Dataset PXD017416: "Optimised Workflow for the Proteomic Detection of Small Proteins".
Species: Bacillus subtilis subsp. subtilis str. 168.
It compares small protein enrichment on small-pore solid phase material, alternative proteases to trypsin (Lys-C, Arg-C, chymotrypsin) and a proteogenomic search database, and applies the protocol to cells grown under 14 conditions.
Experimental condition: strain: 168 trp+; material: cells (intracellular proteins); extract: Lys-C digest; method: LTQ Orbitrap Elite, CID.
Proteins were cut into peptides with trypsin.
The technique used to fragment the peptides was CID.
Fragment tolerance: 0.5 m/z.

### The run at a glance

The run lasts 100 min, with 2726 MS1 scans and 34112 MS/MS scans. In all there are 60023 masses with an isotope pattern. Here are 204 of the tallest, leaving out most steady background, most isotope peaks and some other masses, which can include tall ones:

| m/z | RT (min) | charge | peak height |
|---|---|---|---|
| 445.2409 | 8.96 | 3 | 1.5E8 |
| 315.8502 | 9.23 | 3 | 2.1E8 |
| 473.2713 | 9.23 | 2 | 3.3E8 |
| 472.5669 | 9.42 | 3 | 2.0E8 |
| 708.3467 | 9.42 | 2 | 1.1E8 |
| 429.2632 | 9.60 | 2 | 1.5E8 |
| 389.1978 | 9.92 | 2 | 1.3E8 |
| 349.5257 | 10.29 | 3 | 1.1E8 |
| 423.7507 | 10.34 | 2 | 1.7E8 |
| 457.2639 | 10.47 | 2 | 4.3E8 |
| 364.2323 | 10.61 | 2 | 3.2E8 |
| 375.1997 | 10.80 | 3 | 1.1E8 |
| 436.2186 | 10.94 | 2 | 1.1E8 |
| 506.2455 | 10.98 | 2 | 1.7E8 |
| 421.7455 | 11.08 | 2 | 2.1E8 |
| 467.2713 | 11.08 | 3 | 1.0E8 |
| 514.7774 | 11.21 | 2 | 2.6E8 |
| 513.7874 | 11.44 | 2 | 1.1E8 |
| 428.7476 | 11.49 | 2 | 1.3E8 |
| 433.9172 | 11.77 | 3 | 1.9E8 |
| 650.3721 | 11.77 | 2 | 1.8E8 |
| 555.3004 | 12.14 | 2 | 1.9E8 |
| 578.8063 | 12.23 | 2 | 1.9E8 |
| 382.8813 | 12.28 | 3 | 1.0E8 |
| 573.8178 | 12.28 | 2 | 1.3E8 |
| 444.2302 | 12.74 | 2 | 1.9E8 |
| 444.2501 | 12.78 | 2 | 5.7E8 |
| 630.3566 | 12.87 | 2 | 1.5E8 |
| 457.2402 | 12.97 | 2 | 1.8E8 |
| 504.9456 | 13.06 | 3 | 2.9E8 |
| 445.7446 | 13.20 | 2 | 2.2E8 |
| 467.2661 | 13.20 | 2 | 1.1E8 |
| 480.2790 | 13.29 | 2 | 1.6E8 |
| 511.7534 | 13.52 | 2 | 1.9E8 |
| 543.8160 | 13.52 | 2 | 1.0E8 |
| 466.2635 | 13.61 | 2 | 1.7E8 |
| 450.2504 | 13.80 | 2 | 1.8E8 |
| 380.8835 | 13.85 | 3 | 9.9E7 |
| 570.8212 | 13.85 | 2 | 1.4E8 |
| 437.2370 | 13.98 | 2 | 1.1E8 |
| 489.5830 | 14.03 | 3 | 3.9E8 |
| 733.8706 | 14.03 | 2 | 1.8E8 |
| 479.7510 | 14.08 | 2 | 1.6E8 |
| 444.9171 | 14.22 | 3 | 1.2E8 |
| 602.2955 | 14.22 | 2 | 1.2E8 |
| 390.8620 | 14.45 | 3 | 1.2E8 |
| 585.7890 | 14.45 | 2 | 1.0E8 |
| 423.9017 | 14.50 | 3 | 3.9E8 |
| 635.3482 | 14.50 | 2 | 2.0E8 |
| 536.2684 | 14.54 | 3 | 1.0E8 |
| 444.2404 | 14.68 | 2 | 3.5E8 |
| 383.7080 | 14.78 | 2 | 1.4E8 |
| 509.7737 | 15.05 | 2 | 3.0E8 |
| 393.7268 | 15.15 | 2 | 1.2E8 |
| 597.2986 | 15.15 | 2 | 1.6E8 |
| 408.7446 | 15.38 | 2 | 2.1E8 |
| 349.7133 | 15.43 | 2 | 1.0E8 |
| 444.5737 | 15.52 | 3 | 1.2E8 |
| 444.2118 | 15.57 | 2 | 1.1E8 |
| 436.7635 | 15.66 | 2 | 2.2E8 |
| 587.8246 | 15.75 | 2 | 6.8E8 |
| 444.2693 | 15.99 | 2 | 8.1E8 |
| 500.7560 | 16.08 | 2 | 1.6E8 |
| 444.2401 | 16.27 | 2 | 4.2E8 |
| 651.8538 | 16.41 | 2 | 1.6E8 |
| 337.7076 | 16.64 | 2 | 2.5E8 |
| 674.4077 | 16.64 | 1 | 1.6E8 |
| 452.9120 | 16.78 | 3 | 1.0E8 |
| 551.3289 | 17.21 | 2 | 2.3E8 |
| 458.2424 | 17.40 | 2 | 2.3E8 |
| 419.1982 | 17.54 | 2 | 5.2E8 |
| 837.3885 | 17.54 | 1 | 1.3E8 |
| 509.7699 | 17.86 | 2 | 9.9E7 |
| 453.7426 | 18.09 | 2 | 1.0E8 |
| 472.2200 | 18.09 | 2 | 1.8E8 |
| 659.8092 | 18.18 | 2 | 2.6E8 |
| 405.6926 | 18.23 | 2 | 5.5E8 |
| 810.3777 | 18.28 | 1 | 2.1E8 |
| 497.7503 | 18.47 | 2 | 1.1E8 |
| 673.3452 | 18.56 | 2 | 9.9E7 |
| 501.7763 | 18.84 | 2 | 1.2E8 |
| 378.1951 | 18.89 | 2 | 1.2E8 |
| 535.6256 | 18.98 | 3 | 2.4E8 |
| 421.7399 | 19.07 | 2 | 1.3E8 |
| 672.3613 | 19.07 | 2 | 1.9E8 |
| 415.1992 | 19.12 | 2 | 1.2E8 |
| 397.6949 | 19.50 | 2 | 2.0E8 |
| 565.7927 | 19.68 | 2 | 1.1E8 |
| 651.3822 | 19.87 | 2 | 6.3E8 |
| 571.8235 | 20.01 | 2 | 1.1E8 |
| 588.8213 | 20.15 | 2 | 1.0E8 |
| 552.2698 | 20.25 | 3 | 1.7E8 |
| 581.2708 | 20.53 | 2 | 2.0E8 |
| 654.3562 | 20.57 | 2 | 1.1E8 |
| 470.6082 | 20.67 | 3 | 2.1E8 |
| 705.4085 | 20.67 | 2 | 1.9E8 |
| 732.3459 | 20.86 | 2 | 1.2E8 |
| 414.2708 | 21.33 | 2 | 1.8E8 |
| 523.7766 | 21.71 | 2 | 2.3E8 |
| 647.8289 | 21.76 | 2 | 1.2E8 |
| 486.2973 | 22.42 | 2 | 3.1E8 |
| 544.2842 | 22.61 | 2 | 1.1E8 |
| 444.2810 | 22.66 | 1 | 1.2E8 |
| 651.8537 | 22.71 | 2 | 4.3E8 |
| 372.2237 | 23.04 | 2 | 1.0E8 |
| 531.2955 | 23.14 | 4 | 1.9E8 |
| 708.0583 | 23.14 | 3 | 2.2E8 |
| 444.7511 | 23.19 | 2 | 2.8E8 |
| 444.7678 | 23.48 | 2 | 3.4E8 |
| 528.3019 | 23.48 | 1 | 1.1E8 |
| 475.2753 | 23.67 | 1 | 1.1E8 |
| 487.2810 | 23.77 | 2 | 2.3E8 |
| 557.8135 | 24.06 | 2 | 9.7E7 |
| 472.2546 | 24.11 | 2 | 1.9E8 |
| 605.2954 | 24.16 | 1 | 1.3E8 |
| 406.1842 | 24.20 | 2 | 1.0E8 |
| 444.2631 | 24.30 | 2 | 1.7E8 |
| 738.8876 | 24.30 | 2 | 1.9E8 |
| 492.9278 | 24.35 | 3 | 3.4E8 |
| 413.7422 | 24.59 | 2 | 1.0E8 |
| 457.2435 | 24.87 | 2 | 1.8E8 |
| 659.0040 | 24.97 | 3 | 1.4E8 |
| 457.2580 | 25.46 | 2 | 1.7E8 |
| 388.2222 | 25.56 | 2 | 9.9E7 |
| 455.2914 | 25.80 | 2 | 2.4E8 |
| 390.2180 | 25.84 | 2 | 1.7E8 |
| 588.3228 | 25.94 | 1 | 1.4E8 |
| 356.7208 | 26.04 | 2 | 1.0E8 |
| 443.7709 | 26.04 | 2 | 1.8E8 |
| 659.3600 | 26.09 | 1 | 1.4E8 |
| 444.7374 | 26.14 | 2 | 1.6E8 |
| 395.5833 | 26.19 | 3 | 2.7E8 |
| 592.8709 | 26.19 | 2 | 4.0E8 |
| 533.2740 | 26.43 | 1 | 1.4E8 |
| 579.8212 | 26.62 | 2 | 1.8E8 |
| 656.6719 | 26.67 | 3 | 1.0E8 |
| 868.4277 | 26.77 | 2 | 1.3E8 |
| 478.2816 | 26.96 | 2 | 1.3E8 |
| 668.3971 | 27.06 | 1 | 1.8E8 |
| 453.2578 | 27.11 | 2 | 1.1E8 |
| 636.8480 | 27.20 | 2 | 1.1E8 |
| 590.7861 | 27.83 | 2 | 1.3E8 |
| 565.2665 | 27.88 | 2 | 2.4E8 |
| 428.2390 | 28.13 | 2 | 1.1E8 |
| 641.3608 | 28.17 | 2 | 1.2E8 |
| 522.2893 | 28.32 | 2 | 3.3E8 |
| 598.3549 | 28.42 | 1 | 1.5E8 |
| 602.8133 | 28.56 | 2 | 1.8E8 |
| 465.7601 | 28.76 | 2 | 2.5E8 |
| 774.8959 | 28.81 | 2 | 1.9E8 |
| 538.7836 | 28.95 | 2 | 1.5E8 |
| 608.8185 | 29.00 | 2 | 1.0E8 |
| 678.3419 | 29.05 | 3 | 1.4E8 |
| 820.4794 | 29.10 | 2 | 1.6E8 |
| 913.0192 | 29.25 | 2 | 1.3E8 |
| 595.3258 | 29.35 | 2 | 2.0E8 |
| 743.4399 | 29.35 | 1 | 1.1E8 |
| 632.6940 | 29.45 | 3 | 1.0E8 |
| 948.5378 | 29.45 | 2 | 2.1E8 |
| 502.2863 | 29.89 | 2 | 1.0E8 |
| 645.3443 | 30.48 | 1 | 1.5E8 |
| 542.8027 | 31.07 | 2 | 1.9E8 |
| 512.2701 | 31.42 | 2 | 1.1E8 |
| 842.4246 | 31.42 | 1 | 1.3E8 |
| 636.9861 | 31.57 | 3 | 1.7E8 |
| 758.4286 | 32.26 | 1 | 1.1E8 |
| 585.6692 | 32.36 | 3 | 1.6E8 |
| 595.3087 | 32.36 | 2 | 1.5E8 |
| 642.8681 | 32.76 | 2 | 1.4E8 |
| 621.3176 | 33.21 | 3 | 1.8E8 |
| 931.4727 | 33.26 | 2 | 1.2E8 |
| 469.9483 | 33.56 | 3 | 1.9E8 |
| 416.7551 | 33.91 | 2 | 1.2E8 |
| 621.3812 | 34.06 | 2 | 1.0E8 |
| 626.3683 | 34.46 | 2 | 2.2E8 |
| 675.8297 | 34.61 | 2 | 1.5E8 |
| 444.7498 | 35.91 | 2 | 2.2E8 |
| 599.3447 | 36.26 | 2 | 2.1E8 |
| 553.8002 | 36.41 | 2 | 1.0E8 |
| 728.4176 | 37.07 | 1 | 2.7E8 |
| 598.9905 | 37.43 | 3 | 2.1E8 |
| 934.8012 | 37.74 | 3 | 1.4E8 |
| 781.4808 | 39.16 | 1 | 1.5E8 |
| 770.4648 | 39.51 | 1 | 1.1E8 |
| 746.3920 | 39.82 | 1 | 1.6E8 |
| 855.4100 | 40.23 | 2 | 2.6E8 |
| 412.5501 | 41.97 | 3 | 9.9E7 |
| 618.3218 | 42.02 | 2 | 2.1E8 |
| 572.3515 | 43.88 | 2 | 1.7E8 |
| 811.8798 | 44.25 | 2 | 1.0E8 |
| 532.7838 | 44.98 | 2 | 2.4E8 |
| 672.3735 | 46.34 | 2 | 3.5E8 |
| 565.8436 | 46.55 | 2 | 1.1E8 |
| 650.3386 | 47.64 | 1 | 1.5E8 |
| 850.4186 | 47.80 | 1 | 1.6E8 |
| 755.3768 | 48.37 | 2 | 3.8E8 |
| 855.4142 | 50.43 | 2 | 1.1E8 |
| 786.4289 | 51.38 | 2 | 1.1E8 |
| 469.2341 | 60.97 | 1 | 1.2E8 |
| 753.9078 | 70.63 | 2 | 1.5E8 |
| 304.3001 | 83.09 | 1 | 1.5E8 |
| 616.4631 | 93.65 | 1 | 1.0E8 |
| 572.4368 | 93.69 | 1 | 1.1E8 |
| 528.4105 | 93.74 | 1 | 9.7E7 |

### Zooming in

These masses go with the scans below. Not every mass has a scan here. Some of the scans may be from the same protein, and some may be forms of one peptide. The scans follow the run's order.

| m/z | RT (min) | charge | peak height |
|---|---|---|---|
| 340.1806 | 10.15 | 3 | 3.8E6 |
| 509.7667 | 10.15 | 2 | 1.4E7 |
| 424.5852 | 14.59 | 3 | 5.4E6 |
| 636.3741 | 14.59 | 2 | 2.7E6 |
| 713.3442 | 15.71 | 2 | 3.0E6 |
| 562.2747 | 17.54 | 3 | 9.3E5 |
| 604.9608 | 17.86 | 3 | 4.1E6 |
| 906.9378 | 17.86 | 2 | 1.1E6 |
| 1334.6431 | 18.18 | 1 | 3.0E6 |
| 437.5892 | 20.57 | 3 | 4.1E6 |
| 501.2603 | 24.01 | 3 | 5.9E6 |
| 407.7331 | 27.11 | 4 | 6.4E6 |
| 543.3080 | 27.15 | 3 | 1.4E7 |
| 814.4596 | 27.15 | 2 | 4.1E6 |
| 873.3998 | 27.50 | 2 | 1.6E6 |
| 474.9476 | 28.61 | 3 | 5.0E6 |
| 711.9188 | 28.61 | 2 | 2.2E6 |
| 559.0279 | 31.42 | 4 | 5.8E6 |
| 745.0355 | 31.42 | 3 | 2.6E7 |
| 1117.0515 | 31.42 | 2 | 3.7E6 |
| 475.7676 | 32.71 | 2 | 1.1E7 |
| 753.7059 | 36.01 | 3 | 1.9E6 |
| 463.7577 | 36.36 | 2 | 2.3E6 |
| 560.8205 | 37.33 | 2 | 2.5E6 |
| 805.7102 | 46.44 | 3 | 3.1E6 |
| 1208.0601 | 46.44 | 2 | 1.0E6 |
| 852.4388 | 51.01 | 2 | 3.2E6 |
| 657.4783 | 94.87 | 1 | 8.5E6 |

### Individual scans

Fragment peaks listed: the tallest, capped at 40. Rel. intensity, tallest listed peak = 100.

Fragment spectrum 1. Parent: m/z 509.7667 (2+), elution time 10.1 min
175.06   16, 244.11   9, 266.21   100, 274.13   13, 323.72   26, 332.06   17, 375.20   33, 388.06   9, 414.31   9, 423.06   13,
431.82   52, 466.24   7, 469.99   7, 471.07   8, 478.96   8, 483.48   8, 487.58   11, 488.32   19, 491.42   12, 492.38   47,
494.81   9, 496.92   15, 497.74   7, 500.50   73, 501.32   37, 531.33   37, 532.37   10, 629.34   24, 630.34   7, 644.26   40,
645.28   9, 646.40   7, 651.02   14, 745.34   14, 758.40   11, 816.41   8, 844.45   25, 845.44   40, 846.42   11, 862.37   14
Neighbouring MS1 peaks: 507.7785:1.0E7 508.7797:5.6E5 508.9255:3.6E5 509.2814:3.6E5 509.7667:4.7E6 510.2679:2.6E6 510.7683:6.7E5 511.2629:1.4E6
Suggested sequence: GVSEDTRVR
Confidence: firm, 99%
Fragment ions:
266.21 y4 2+
500.50 precursor-H2O 2+
431.82 y7 2+
531.33 y4
323.72 y5 2+
844.45 b8
629.34 y5-NH3
488.32 b5
175.06 y1
745.34 b7
862.37 y7
274.13 y2
758.40 y6-NH3
532.37 y4 iso1
244.11 b3
816.41 a8
630.34 y5-NH3 iso1
469.99 b5-H2O

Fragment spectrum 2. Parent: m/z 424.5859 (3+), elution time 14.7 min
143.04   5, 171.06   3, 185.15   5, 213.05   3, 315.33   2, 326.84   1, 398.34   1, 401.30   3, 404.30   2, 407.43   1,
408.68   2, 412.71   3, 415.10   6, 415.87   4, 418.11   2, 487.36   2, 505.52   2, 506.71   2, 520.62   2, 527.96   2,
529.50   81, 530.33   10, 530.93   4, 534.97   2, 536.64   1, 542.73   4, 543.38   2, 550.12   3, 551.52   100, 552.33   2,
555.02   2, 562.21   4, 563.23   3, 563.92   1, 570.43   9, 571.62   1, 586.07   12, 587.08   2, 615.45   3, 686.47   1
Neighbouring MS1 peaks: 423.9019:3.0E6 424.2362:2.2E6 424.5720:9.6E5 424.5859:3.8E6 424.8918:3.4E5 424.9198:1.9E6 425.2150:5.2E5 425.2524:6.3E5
Suggested sequence: GIGRTTAQQVLK
Confidence: firm, 99%
Fragment ions:
551.52 y10 2+
586.07 b6
143.04 a2
615.45 y5
171.06 b2
487.36 y4
587.08 b6 iso1

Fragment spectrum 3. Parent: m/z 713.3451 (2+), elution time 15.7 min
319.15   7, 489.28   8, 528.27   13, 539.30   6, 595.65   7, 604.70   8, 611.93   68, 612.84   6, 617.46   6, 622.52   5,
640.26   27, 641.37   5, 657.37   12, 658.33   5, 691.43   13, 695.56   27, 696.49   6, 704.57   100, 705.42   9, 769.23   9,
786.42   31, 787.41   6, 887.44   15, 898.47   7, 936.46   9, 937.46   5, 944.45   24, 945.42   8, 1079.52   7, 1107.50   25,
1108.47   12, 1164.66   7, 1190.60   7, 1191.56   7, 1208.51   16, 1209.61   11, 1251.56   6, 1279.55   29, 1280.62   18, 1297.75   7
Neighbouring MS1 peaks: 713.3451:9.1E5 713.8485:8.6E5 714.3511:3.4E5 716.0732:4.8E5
Suggested sequence: RELEEETGYTAK
Confidence: firm, 99%
Fragment ions:
704.57 precursor-H2O 2+
786.42 b6
1279.55 b11
640.26 b5-NH3 or y6
1107.50 b9
944.45 b8
1280.62 b11 iso1
1208.51 b10
887.44 b7
528.27 b4
1108.47 b9 iso1
657.37 b5
1209.61 b10 iso1
769.23 y7
604.70 b10 2+
945.42 b8 iso1
1190.60 b10-H2O
898.47 y8
1079.52 a9
319.15 y3
539.30 y5
787.41 b6 iso1
658.33 b5 iso1

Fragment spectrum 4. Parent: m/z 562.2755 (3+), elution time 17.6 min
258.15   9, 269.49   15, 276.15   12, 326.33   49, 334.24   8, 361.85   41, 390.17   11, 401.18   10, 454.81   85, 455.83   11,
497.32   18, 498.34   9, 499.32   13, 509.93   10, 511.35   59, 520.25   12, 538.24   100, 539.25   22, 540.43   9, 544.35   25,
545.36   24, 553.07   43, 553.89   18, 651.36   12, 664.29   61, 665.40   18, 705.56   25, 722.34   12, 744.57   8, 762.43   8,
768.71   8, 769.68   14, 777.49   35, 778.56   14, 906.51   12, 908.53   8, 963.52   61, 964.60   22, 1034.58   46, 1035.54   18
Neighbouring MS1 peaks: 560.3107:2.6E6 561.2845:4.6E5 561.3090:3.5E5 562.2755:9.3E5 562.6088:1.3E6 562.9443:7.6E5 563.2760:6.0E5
Suggested sequence: REDHIAGEITSAEEK
Confidence: firm, 99%
Fragment ions:
538.24 b4
454.81 b8 2+
664.29 y6
963.52 y9
511.35 b9 2+
326.33 b5 2+
1034.58 y10
361.85 b6 2+
777.49 y7
705.56 b13 2+
539.25 b4 iso1
964.60 y9 iso1
1035.54 y10 iso1
665.40 y6 iso1
778.56 y7 iso1
276.15 y2
722.34 b6
651.36 b5
906.51 y8
520.25 b4-H2O
390.17 b7 2+
401.18 b3
258.15 a2 or y2-H2O
908.53 b8

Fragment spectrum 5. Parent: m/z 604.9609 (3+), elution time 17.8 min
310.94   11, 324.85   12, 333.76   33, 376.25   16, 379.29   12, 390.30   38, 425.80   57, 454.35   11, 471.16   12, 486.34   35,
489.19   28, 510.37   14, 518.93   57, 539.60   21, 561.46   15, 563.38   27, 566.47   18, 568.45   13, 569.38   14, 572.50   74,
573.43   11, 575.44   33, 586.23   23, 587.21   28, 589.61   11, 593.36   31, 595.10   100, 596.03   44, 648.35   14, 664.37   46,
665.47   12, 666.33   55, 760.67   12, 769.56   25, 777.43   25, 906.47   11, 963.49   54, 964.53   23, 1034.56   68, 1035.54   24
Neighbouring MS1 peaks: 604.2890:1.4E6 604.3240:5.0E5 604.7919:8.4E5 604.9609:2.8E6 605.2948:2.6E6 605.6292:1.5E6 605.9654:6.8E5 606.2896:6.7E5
Compared with scan 4, this peptide measures about 128.06 Da heavier. Shared peaks include that scan's y6, y7, y8, y9 and y10. Shifted by that mass, divided by the ion's charge: that scan's b4 to 666.33 (b5 here), b5 2+ to 390.30 (b6 2+ here), b6 2+ to 425.80 (b7 2+ here), b8 2+ to 518.93 (b9 2+ here), b9 2+ to 575.44 (b10 2+ here).
Suggested sequence: QREDHIAGEITSAEEK
Confidence: firm, 99%
Fragment ions:
1034.56 y10
425.80 b7 2+
518.93 b9 2+
666.33 b5
963.49 y9
664.37 y6
390.30 b6 2+
333.76 b5 2+
575.44 b10 2+
563.38 y5
769.56 b14 2+
777.43 y7
1035.54 y10 iso1
964.53 y9 iso1
566.47 b10-H2O 2+
648.35 b5-H2O
665.47 y6 iso1
906.47 y8

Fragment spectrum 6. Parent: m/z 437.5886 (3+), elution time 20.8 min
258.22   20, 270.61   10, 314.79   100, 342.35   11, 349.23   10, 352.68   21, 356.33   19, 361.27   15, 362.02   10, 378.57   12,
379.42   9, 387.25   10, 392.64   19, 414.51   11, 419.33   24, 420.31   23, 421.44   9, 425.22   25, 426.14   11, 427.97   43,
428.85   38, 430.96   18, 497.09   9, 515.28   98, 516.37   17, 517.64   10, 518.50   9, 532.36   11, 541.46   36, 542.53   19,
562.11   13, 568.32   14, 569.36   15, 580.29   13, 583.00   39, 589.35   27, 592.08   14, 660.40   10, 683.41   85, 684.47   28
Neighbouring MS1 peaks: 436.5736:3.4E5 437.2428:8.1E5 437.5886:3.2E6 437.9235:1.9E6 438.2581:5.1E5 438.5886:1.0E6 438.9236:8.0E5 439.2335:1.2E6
Suggested sequence: ARIAGVDIPRDK
Confidence: firm, 98%
Fragment ions:
314.79 y5 2+
515.28 y4
683.41 b7
583.00 b11 2+
684.47 b7 iso1
516.37 y4 iso1
568.32 b6
342.35 b7 2+

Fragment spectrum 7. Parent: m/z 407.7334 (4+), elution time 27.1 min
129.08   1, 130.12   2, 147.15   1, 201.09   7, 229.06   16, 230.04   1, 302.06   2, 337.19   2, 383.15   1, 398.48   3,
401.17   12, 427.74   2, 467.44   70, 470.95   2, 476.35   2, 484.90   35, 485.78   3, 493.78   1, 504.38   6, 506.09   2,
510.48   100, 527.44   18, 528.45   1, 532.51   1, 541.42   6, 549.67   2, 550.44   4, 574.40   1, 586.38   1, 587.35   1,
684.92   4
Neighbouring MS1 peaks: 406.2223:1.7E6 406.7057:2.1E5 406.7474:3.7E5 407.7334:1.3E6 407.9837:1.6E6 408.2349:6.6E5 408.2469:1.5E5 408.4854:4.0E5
Suggested sequence: VEGDLRREVSLNIK
Confidence: firm, 98%
Fragment ions:
510.48 y13 3+
467.44 y12 3+
527.44 b9 2+
229.06 b2
401.17 b4
684.92 b12 2+
470.95 y8-H2O 2+
337.19 y6 2+

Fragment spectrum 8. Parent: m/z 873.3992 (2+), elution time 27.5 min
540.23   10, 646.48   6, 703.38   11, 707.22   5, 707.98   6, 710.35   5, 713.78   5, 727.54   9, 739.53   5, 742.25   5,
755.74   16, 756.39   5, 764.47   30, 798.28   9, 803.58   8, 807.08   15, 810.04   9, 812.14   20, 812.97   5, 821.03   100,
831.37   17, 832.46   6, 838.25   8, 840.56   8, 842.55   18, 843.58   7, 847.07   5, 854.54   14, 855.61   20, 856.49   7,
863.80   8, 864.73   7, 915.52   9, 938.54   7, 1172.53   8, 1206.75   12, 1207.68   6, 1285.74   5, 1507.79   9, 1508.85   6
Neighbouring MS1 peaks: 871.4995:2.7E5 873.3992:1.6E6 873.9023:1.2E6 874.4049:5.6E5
Suggested sequence: THADDYKPEDLQNIS
Confidence: firm, 99%
Fragment ions:
821.03 b14 2+
764.47 b13 2+
831.37 b7
1206.75 y10
703.38 b6
540.23 b5
915.52 y8
1507.79 y13
1172.53 b10
832.46 b7 iso1
1207.68 y10 iso1
1508.85 y13 iso1
1285.74 b11

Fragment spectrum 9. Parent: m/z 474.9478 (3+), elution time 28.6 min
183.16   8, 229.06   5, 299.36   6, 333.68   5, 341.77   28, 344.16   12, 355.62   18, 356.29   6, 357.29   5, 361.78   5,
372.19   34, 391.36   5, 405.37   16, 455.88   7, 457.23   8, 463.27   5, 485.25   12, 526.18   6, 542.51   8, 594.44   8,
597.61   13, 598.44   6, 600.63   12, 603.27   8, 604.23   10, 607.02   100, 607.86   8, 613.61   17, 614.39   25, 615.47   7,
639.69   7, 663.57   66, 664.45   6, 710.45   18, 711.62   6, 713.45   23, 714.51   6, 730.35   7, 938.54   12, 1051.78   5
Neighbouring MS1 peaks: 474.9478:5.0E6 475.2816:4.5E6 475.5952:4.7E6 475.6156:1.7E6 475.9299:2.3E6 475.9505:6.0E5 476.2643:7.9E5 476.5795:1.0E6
Suggested sequence: PLERTIVEIPAGK
Confidence: firm, 99%
Fragment ions:
607.02 y11 2+
663.57 y12 2+
372.19 y4
614.39 y6
713.45 y7
355.62 b6 2+
710.45 b6
485.25 y5
938.54 b8
183.16 a2
542.51 y10 2+
615.47 y6 iso1
714.51 y7 iso1
711.62 b6 iso1
1051.78 b9

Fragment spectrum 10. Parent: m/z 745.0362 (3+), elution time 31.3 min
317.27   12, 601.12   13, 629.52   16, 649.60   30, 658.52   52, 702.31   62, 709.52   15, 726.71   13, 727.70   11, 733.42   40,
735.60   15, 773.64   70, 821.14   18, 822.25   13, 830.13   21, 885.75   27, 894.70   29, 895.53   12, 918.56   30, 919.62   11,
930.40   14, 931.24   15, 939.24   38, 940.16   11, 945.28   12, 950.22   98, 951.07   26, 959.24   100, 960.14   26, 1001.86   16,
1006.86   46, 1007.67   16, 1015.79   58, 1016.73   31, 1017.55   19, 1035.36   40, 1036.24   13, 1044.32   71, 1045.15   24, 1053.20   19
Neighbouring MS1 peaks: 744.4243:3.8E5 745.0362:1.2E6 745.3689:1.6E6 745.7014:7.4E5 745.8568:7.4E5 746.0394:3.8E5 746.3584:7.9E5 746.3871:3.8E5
Suggested sequence: EAGVSEDTRVRDLTEEELGK
Confidence: firm, 99%
Fragment ions:
959.24 b17 2+
950.22 b17-H2O 2+
1044.32 b19 2+ or b10
773.64 y13 2+
702.31 y19 3+
1015.79 b18 2+
658.52 b12 2+
939.24 y16 2+
918.56 y8
894.70 b16 2+
830.13 b15 2+
821.14 b15-H2O 2+
601.12 b11 2+
945.28 b9
317.27 y3
919.62 y8 iso1

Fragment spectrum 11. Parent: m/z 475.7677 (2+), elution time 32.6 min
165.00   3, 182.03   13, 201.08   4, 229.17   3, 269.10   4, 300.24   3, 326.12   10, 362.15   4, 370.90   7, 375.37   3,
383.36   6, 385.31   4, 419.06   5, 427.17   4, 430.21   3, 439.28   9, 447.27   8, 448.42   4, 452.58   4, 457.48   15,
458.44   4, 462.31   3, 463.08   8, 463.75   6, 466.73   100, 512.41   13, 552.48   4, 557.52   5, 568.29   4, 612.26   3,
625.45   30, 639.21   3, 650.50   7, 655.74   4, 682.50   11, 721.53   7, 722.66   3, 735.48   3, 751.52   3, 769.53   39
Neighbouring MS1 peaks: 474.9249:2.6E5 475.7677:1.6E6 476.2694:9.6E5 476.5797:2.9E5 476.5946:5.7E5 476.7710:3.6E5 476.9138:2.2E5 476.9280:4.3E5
Suggested sequence: RLIEIGSY
Confidence: firm, 99%
Fragment ions:
466.73 precursor-H2O 2+
769.53 b7
625.45 b5
512.41 b4
182.03 y1
682.50 b6
326.12 y3
439.28 y4
383.36 b3
269.10 y2
568.29 y5
751.52 b7-H2O

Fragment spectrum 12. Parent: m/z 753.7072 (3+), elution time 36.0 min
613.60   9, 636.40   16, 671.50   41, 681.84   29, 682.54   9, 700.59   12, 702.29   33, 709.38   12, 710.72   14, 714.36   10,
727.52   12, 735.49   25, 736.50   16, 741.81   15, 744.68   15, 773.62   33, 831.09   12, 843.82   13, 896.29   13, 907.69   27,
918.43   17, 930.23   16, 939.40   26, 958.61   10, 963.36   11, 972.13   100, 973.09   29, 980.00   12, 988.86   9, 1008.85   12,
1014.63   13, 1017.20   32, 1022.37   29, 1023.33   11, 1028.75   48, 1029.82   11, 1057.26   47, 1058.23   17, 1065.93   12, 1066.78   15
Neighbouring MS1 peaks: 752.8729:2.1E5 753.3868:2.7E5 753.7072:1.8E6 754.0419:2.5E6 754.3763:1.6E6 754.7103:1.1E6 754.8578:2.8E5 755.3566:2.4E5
Against scan 10, the neutral mass is about 26.01 Da heavier. The peaks in common include scan 10's y8, y13 2+ and y19 3+. Shifted by that mass, divided by the ion's charge: that scan's b12 2+ to 671.50, b16 2+ to 907.69, b17 2+ to 972.13, b18 2+ to 1028.75.
Suggested sequence: (+26)-EAGVSEDTRVRDLTEEELGK
Confidence: fair, 70%
Close rivals: other (speculative, 30%)
Fragment ions:
972.13 b17 2+
1028.75 b18 2+
1057.26 b19 2+
671.50 b12 2+
773.62 y13 2+
702.29 y19 3+
1017.20 y18 2+
907.69 b16 2+
918.43 y8
831.09 y14 2+
714.36 b7

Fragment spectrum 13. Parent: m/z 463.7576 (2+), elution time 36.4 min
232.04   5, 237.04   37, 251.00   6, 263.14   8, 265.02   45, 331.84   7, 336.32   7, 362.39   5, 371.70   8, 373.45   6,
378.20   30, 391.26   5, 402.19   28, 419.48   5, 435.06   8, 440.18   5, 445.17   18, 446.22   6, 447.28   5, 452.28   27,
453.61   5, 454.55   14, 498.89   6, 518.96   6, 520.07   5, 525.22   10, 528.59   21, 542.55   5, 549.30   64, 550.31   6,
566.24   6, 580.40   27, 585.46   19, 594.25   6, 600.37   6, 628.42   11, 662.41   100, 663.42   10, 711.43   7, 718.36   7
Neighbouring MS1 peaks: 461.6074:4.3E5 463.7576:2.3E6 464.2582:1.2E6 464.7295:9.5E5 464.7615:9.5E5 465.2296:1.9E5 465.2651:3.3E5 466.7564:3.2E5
Suggested sequence: TYIFGIGR
Confidence: good, 95%
Fragment ions:
662.41 y6
549.30 y5
265.02 b2
237.04 a2
378.20 b3
402.19 y4
454.55 precursor-H2O 2+
663.42 y6 iso1
525.22 b4
550.31 y5 iso1
232.04 y2

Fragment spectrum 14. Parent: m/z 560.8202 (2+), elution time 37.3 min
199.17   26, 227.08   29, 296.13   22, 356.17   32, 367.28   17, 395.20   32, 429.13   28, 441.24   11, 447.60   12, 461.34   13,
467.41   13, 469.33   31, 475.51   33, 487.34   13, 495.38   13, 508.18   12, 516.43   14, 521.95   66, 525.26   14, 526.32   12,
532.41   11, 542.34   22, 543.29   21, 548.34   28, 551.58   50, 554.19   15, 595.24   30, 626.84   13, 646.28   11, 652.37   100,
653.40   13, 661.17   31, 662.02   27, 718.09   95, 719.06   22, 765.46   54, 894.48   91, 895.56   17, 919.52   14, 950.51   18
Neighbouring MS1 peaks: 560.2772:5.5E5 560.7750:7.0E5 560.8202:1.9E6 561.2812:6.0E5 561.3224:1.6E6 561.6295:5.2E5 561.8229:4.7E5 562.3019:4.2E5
Suggested sequence: LIEIGSYRGI
Confidence: firm, 99%
Fragment ions:
652.37 y6
894.48 y8
765.46 y7
551.58 precursor-H2O 2+
356.17 b3
469.33 b4
595.24 y5
227.08 b2
199.17 a2
895.56 y8 iso1
495.38 b9 2+ or y9-H2O 2+
653.40 y6 iso1
508.18 y4 or b5-H2O
441.24 a4

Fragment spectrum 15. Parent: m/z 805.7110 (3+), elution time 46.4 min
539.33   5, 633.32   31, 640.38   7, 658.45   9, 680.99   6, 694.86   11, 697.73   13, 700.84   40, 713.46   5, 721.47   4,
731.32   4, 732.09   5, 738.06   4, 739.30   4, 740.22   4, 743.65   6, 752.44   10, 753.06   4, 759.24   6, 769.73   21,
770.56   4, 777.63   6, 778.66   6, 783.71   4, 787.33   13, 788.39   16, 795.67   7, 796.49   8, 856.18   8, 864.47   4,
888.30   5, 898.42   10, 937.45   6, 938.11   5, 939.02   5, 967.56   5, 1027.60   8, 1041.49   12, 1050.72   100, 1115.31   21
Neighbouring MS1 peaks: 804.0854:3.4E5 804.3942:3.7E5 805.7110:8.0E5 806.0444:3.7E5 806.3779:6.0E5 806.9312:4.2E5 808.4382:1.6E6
Suggested sequence: GEEPEYTALRELEEETGYTAK
Confidence: firm, 99%
Fragment ions:
1050.72 y18 2+
700.84 y18 3+
769.73 y13 2+ or y7
1115.31 y19 2+
788.39 b7-H2O
1041.49 y18-H2O 2+
694.86 b12 2+ or y18-H2O 3+
752.44 y7-NH3
898.42 y8
856.18 y15 2+
1027.60 y9
640.38 y6
937.45 y16 2+
713.46 y12 2+
539.33 y5
967.56 b17 2+

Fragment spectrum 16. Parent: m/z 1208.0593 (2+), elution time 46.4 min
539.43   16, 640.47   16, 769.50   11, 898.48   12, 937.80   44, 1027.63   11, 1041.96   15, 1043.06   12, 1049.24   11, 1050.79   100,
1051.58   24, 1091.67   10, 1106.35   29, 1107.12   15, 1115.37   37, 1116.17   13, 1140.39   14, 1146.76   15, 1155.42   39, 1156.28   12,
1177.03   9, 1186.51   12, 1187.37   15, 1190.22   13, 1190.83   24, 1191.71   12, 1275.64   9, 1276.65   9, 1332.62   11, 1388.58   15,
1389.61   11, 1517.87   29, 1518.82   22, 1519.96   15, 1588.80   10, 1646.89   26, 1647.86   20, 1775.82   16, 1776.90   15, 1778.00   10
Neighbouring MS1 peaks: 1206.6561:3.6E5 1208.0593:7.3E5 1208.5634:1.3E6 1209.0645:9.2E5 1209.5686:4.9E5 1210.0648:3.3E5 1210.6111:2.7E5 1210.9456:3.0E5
Same neutral mass as scan 15, in a different charge state and at about the same time. The peaks in common include scan 15's y5, y6, y8, y9, y16 2+, y18 2+ and y19 2+.
Suggested sequence: GEEPEYTALRELEEETGYTAK
Confidence: firm, 99%
Fragment ions:
1050.79 y18 2+
937.80 y16 2+
1115.37 y19 2+
1517.87 b13
1106.35 y19-H2O 2+
1646.89 b14
1518.82 b13 iso1
1647.86 b14 iso1
1775.82 b15
640.47 y6
539.43 y5
1388.58 b12
1776.90 b15 iso1
1146.76 b10
898.48 y8
1389.61 b12 iso1
1027.63 y9
769.50 y7
1049.24 b18 2+
1275.64 b11
1276.65 b11 iso1

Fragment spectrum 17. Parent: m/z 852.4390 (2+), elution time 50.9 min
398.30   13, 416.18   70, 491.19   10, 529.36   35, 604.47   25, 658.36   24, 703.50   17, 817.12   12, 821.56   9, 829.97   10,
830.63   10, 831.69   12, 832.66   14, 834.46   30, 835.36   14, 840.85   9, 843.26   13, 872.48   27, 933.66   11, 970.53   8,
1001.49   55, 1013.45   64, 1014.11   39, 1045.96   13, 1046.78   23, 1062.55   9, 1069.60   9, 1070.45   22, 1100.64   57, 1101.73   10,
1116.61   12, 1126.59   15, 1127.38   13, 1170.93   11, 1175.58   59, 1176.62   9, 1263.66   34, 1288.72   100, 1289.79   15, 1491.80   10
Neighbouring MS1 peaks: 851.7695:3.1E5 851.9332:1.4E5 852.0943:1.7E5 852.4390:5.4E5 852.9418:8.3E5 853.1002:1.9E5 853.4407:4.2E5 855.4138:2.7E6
Suggested sequence: VIDLYVEDVELPN(deam)GK
Confidence: good, 90%
Fragment ions:
1288.72 b11
416.18 y4
1175.58 b10
1100.64 y10
1001.49 y9
529.36 y5
1263.66 y11
872.48 y8
604.47 b5
658.36 y6
703.50 b6
1289.79 b11 iso1
398.30 y4-H2O
1491.80 y13
1101.73 y10 iso1
1176.62 b10 iso1

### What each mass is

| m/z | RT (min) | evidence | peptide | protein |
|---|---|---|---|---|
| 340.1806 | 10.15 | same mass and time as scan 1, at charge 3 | GVSEDTRVR | rpsM |
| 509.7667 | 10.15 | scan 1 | GVSEDTRVR | rpsM |
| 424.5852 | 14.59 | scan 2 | GIGRTTAQQVLK | rpsM |
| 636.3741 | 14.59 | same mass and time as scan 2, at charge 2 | GIGRTTAQQVLK | rpsM |
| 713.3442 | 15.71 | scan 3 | RELEEETGYTAK | nudF |
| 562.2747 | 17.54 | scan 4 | REDHIAGEITSAEEK | atpF |
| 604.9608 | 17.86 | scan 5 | QREDHIAGEITSAEEK | atpF |
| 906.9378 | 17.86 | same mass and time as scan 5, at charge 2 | QREDHIAGEITSAEEK | atpF |
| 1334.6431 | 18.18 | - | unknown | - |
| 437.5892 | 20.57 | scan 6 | ARIAGVDIPRDK | rpsM |
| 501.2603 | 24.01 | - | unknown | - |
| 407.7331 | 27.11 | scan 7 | VEGDLRREVSLNIK | rpsM |
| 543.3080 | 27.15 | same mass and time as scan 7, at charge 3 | VEGDLRREVSLNIK | rpsM |
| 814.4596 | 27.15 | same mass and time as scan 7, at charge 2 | VEGDLRREVSLNIK | rpsM |
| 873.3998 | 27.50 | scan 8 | THADDYKPEDLQNIS | hit |
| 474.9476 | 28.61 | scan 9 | PLERTIVEIPAGK | nudF |
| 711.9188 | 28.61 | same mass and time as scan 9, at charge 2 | PLERTIVEIPAGK | nudF |
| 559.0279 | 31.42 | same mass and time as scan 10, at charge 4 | EAGVSEDTRVRDLTEEELGK | rpsM |
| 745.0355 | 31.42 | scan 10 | EAGVSEDTRVRDLTEEELGK | rpsM |
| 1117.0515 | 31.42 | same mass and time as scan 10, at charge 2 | EAGVSEDTRVRDLTEEELGK | rpsM |
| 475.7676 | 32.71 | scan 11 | RLIEIGSY | rpsM |
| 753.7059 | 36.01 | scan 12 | (+26)-EAGVSEDTRVRDLTEEELGK (uncertain) | rpsM, if the peptide is right |
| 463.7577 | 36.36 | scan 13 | TYIFGIGR | rpsM |
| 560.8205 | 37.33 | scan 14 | LIEIGSYRGI | rpsM |
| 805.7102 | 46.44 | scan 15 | GEEPEYTALRELEEETGYTAK | nudF |
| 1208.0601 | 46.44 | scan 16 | GEEPEYTALRELEEETGYTAK | nudF |
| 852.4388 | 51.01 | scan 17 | VIDLYVEDVELPN(deam)GK | nudF |
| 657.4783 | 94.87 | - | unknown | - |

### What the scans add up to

- Scans 1, 2, 6, 7, 10, 11, 13 and 14: 8 peptides of Small ribosomal subunit protein uS13 (rpsM, P20282). These scans cover residues 2-13, 20-55 and 65-89 of its 121 residues. Scan 12 may belong here too.
- Scans 3, 9, 15, 16 and 17: 4 peptides of ADP-ribose pyrophosphatase (nudF, P54570). These scans cover residues 19-33, 66-78 and 82-102 of its 185 residues.
- Scans 4 and 5: 2 peptides of ATP synthase subunit b (atpF, P37814). These scans cover residues 45-60 of its 170 residues.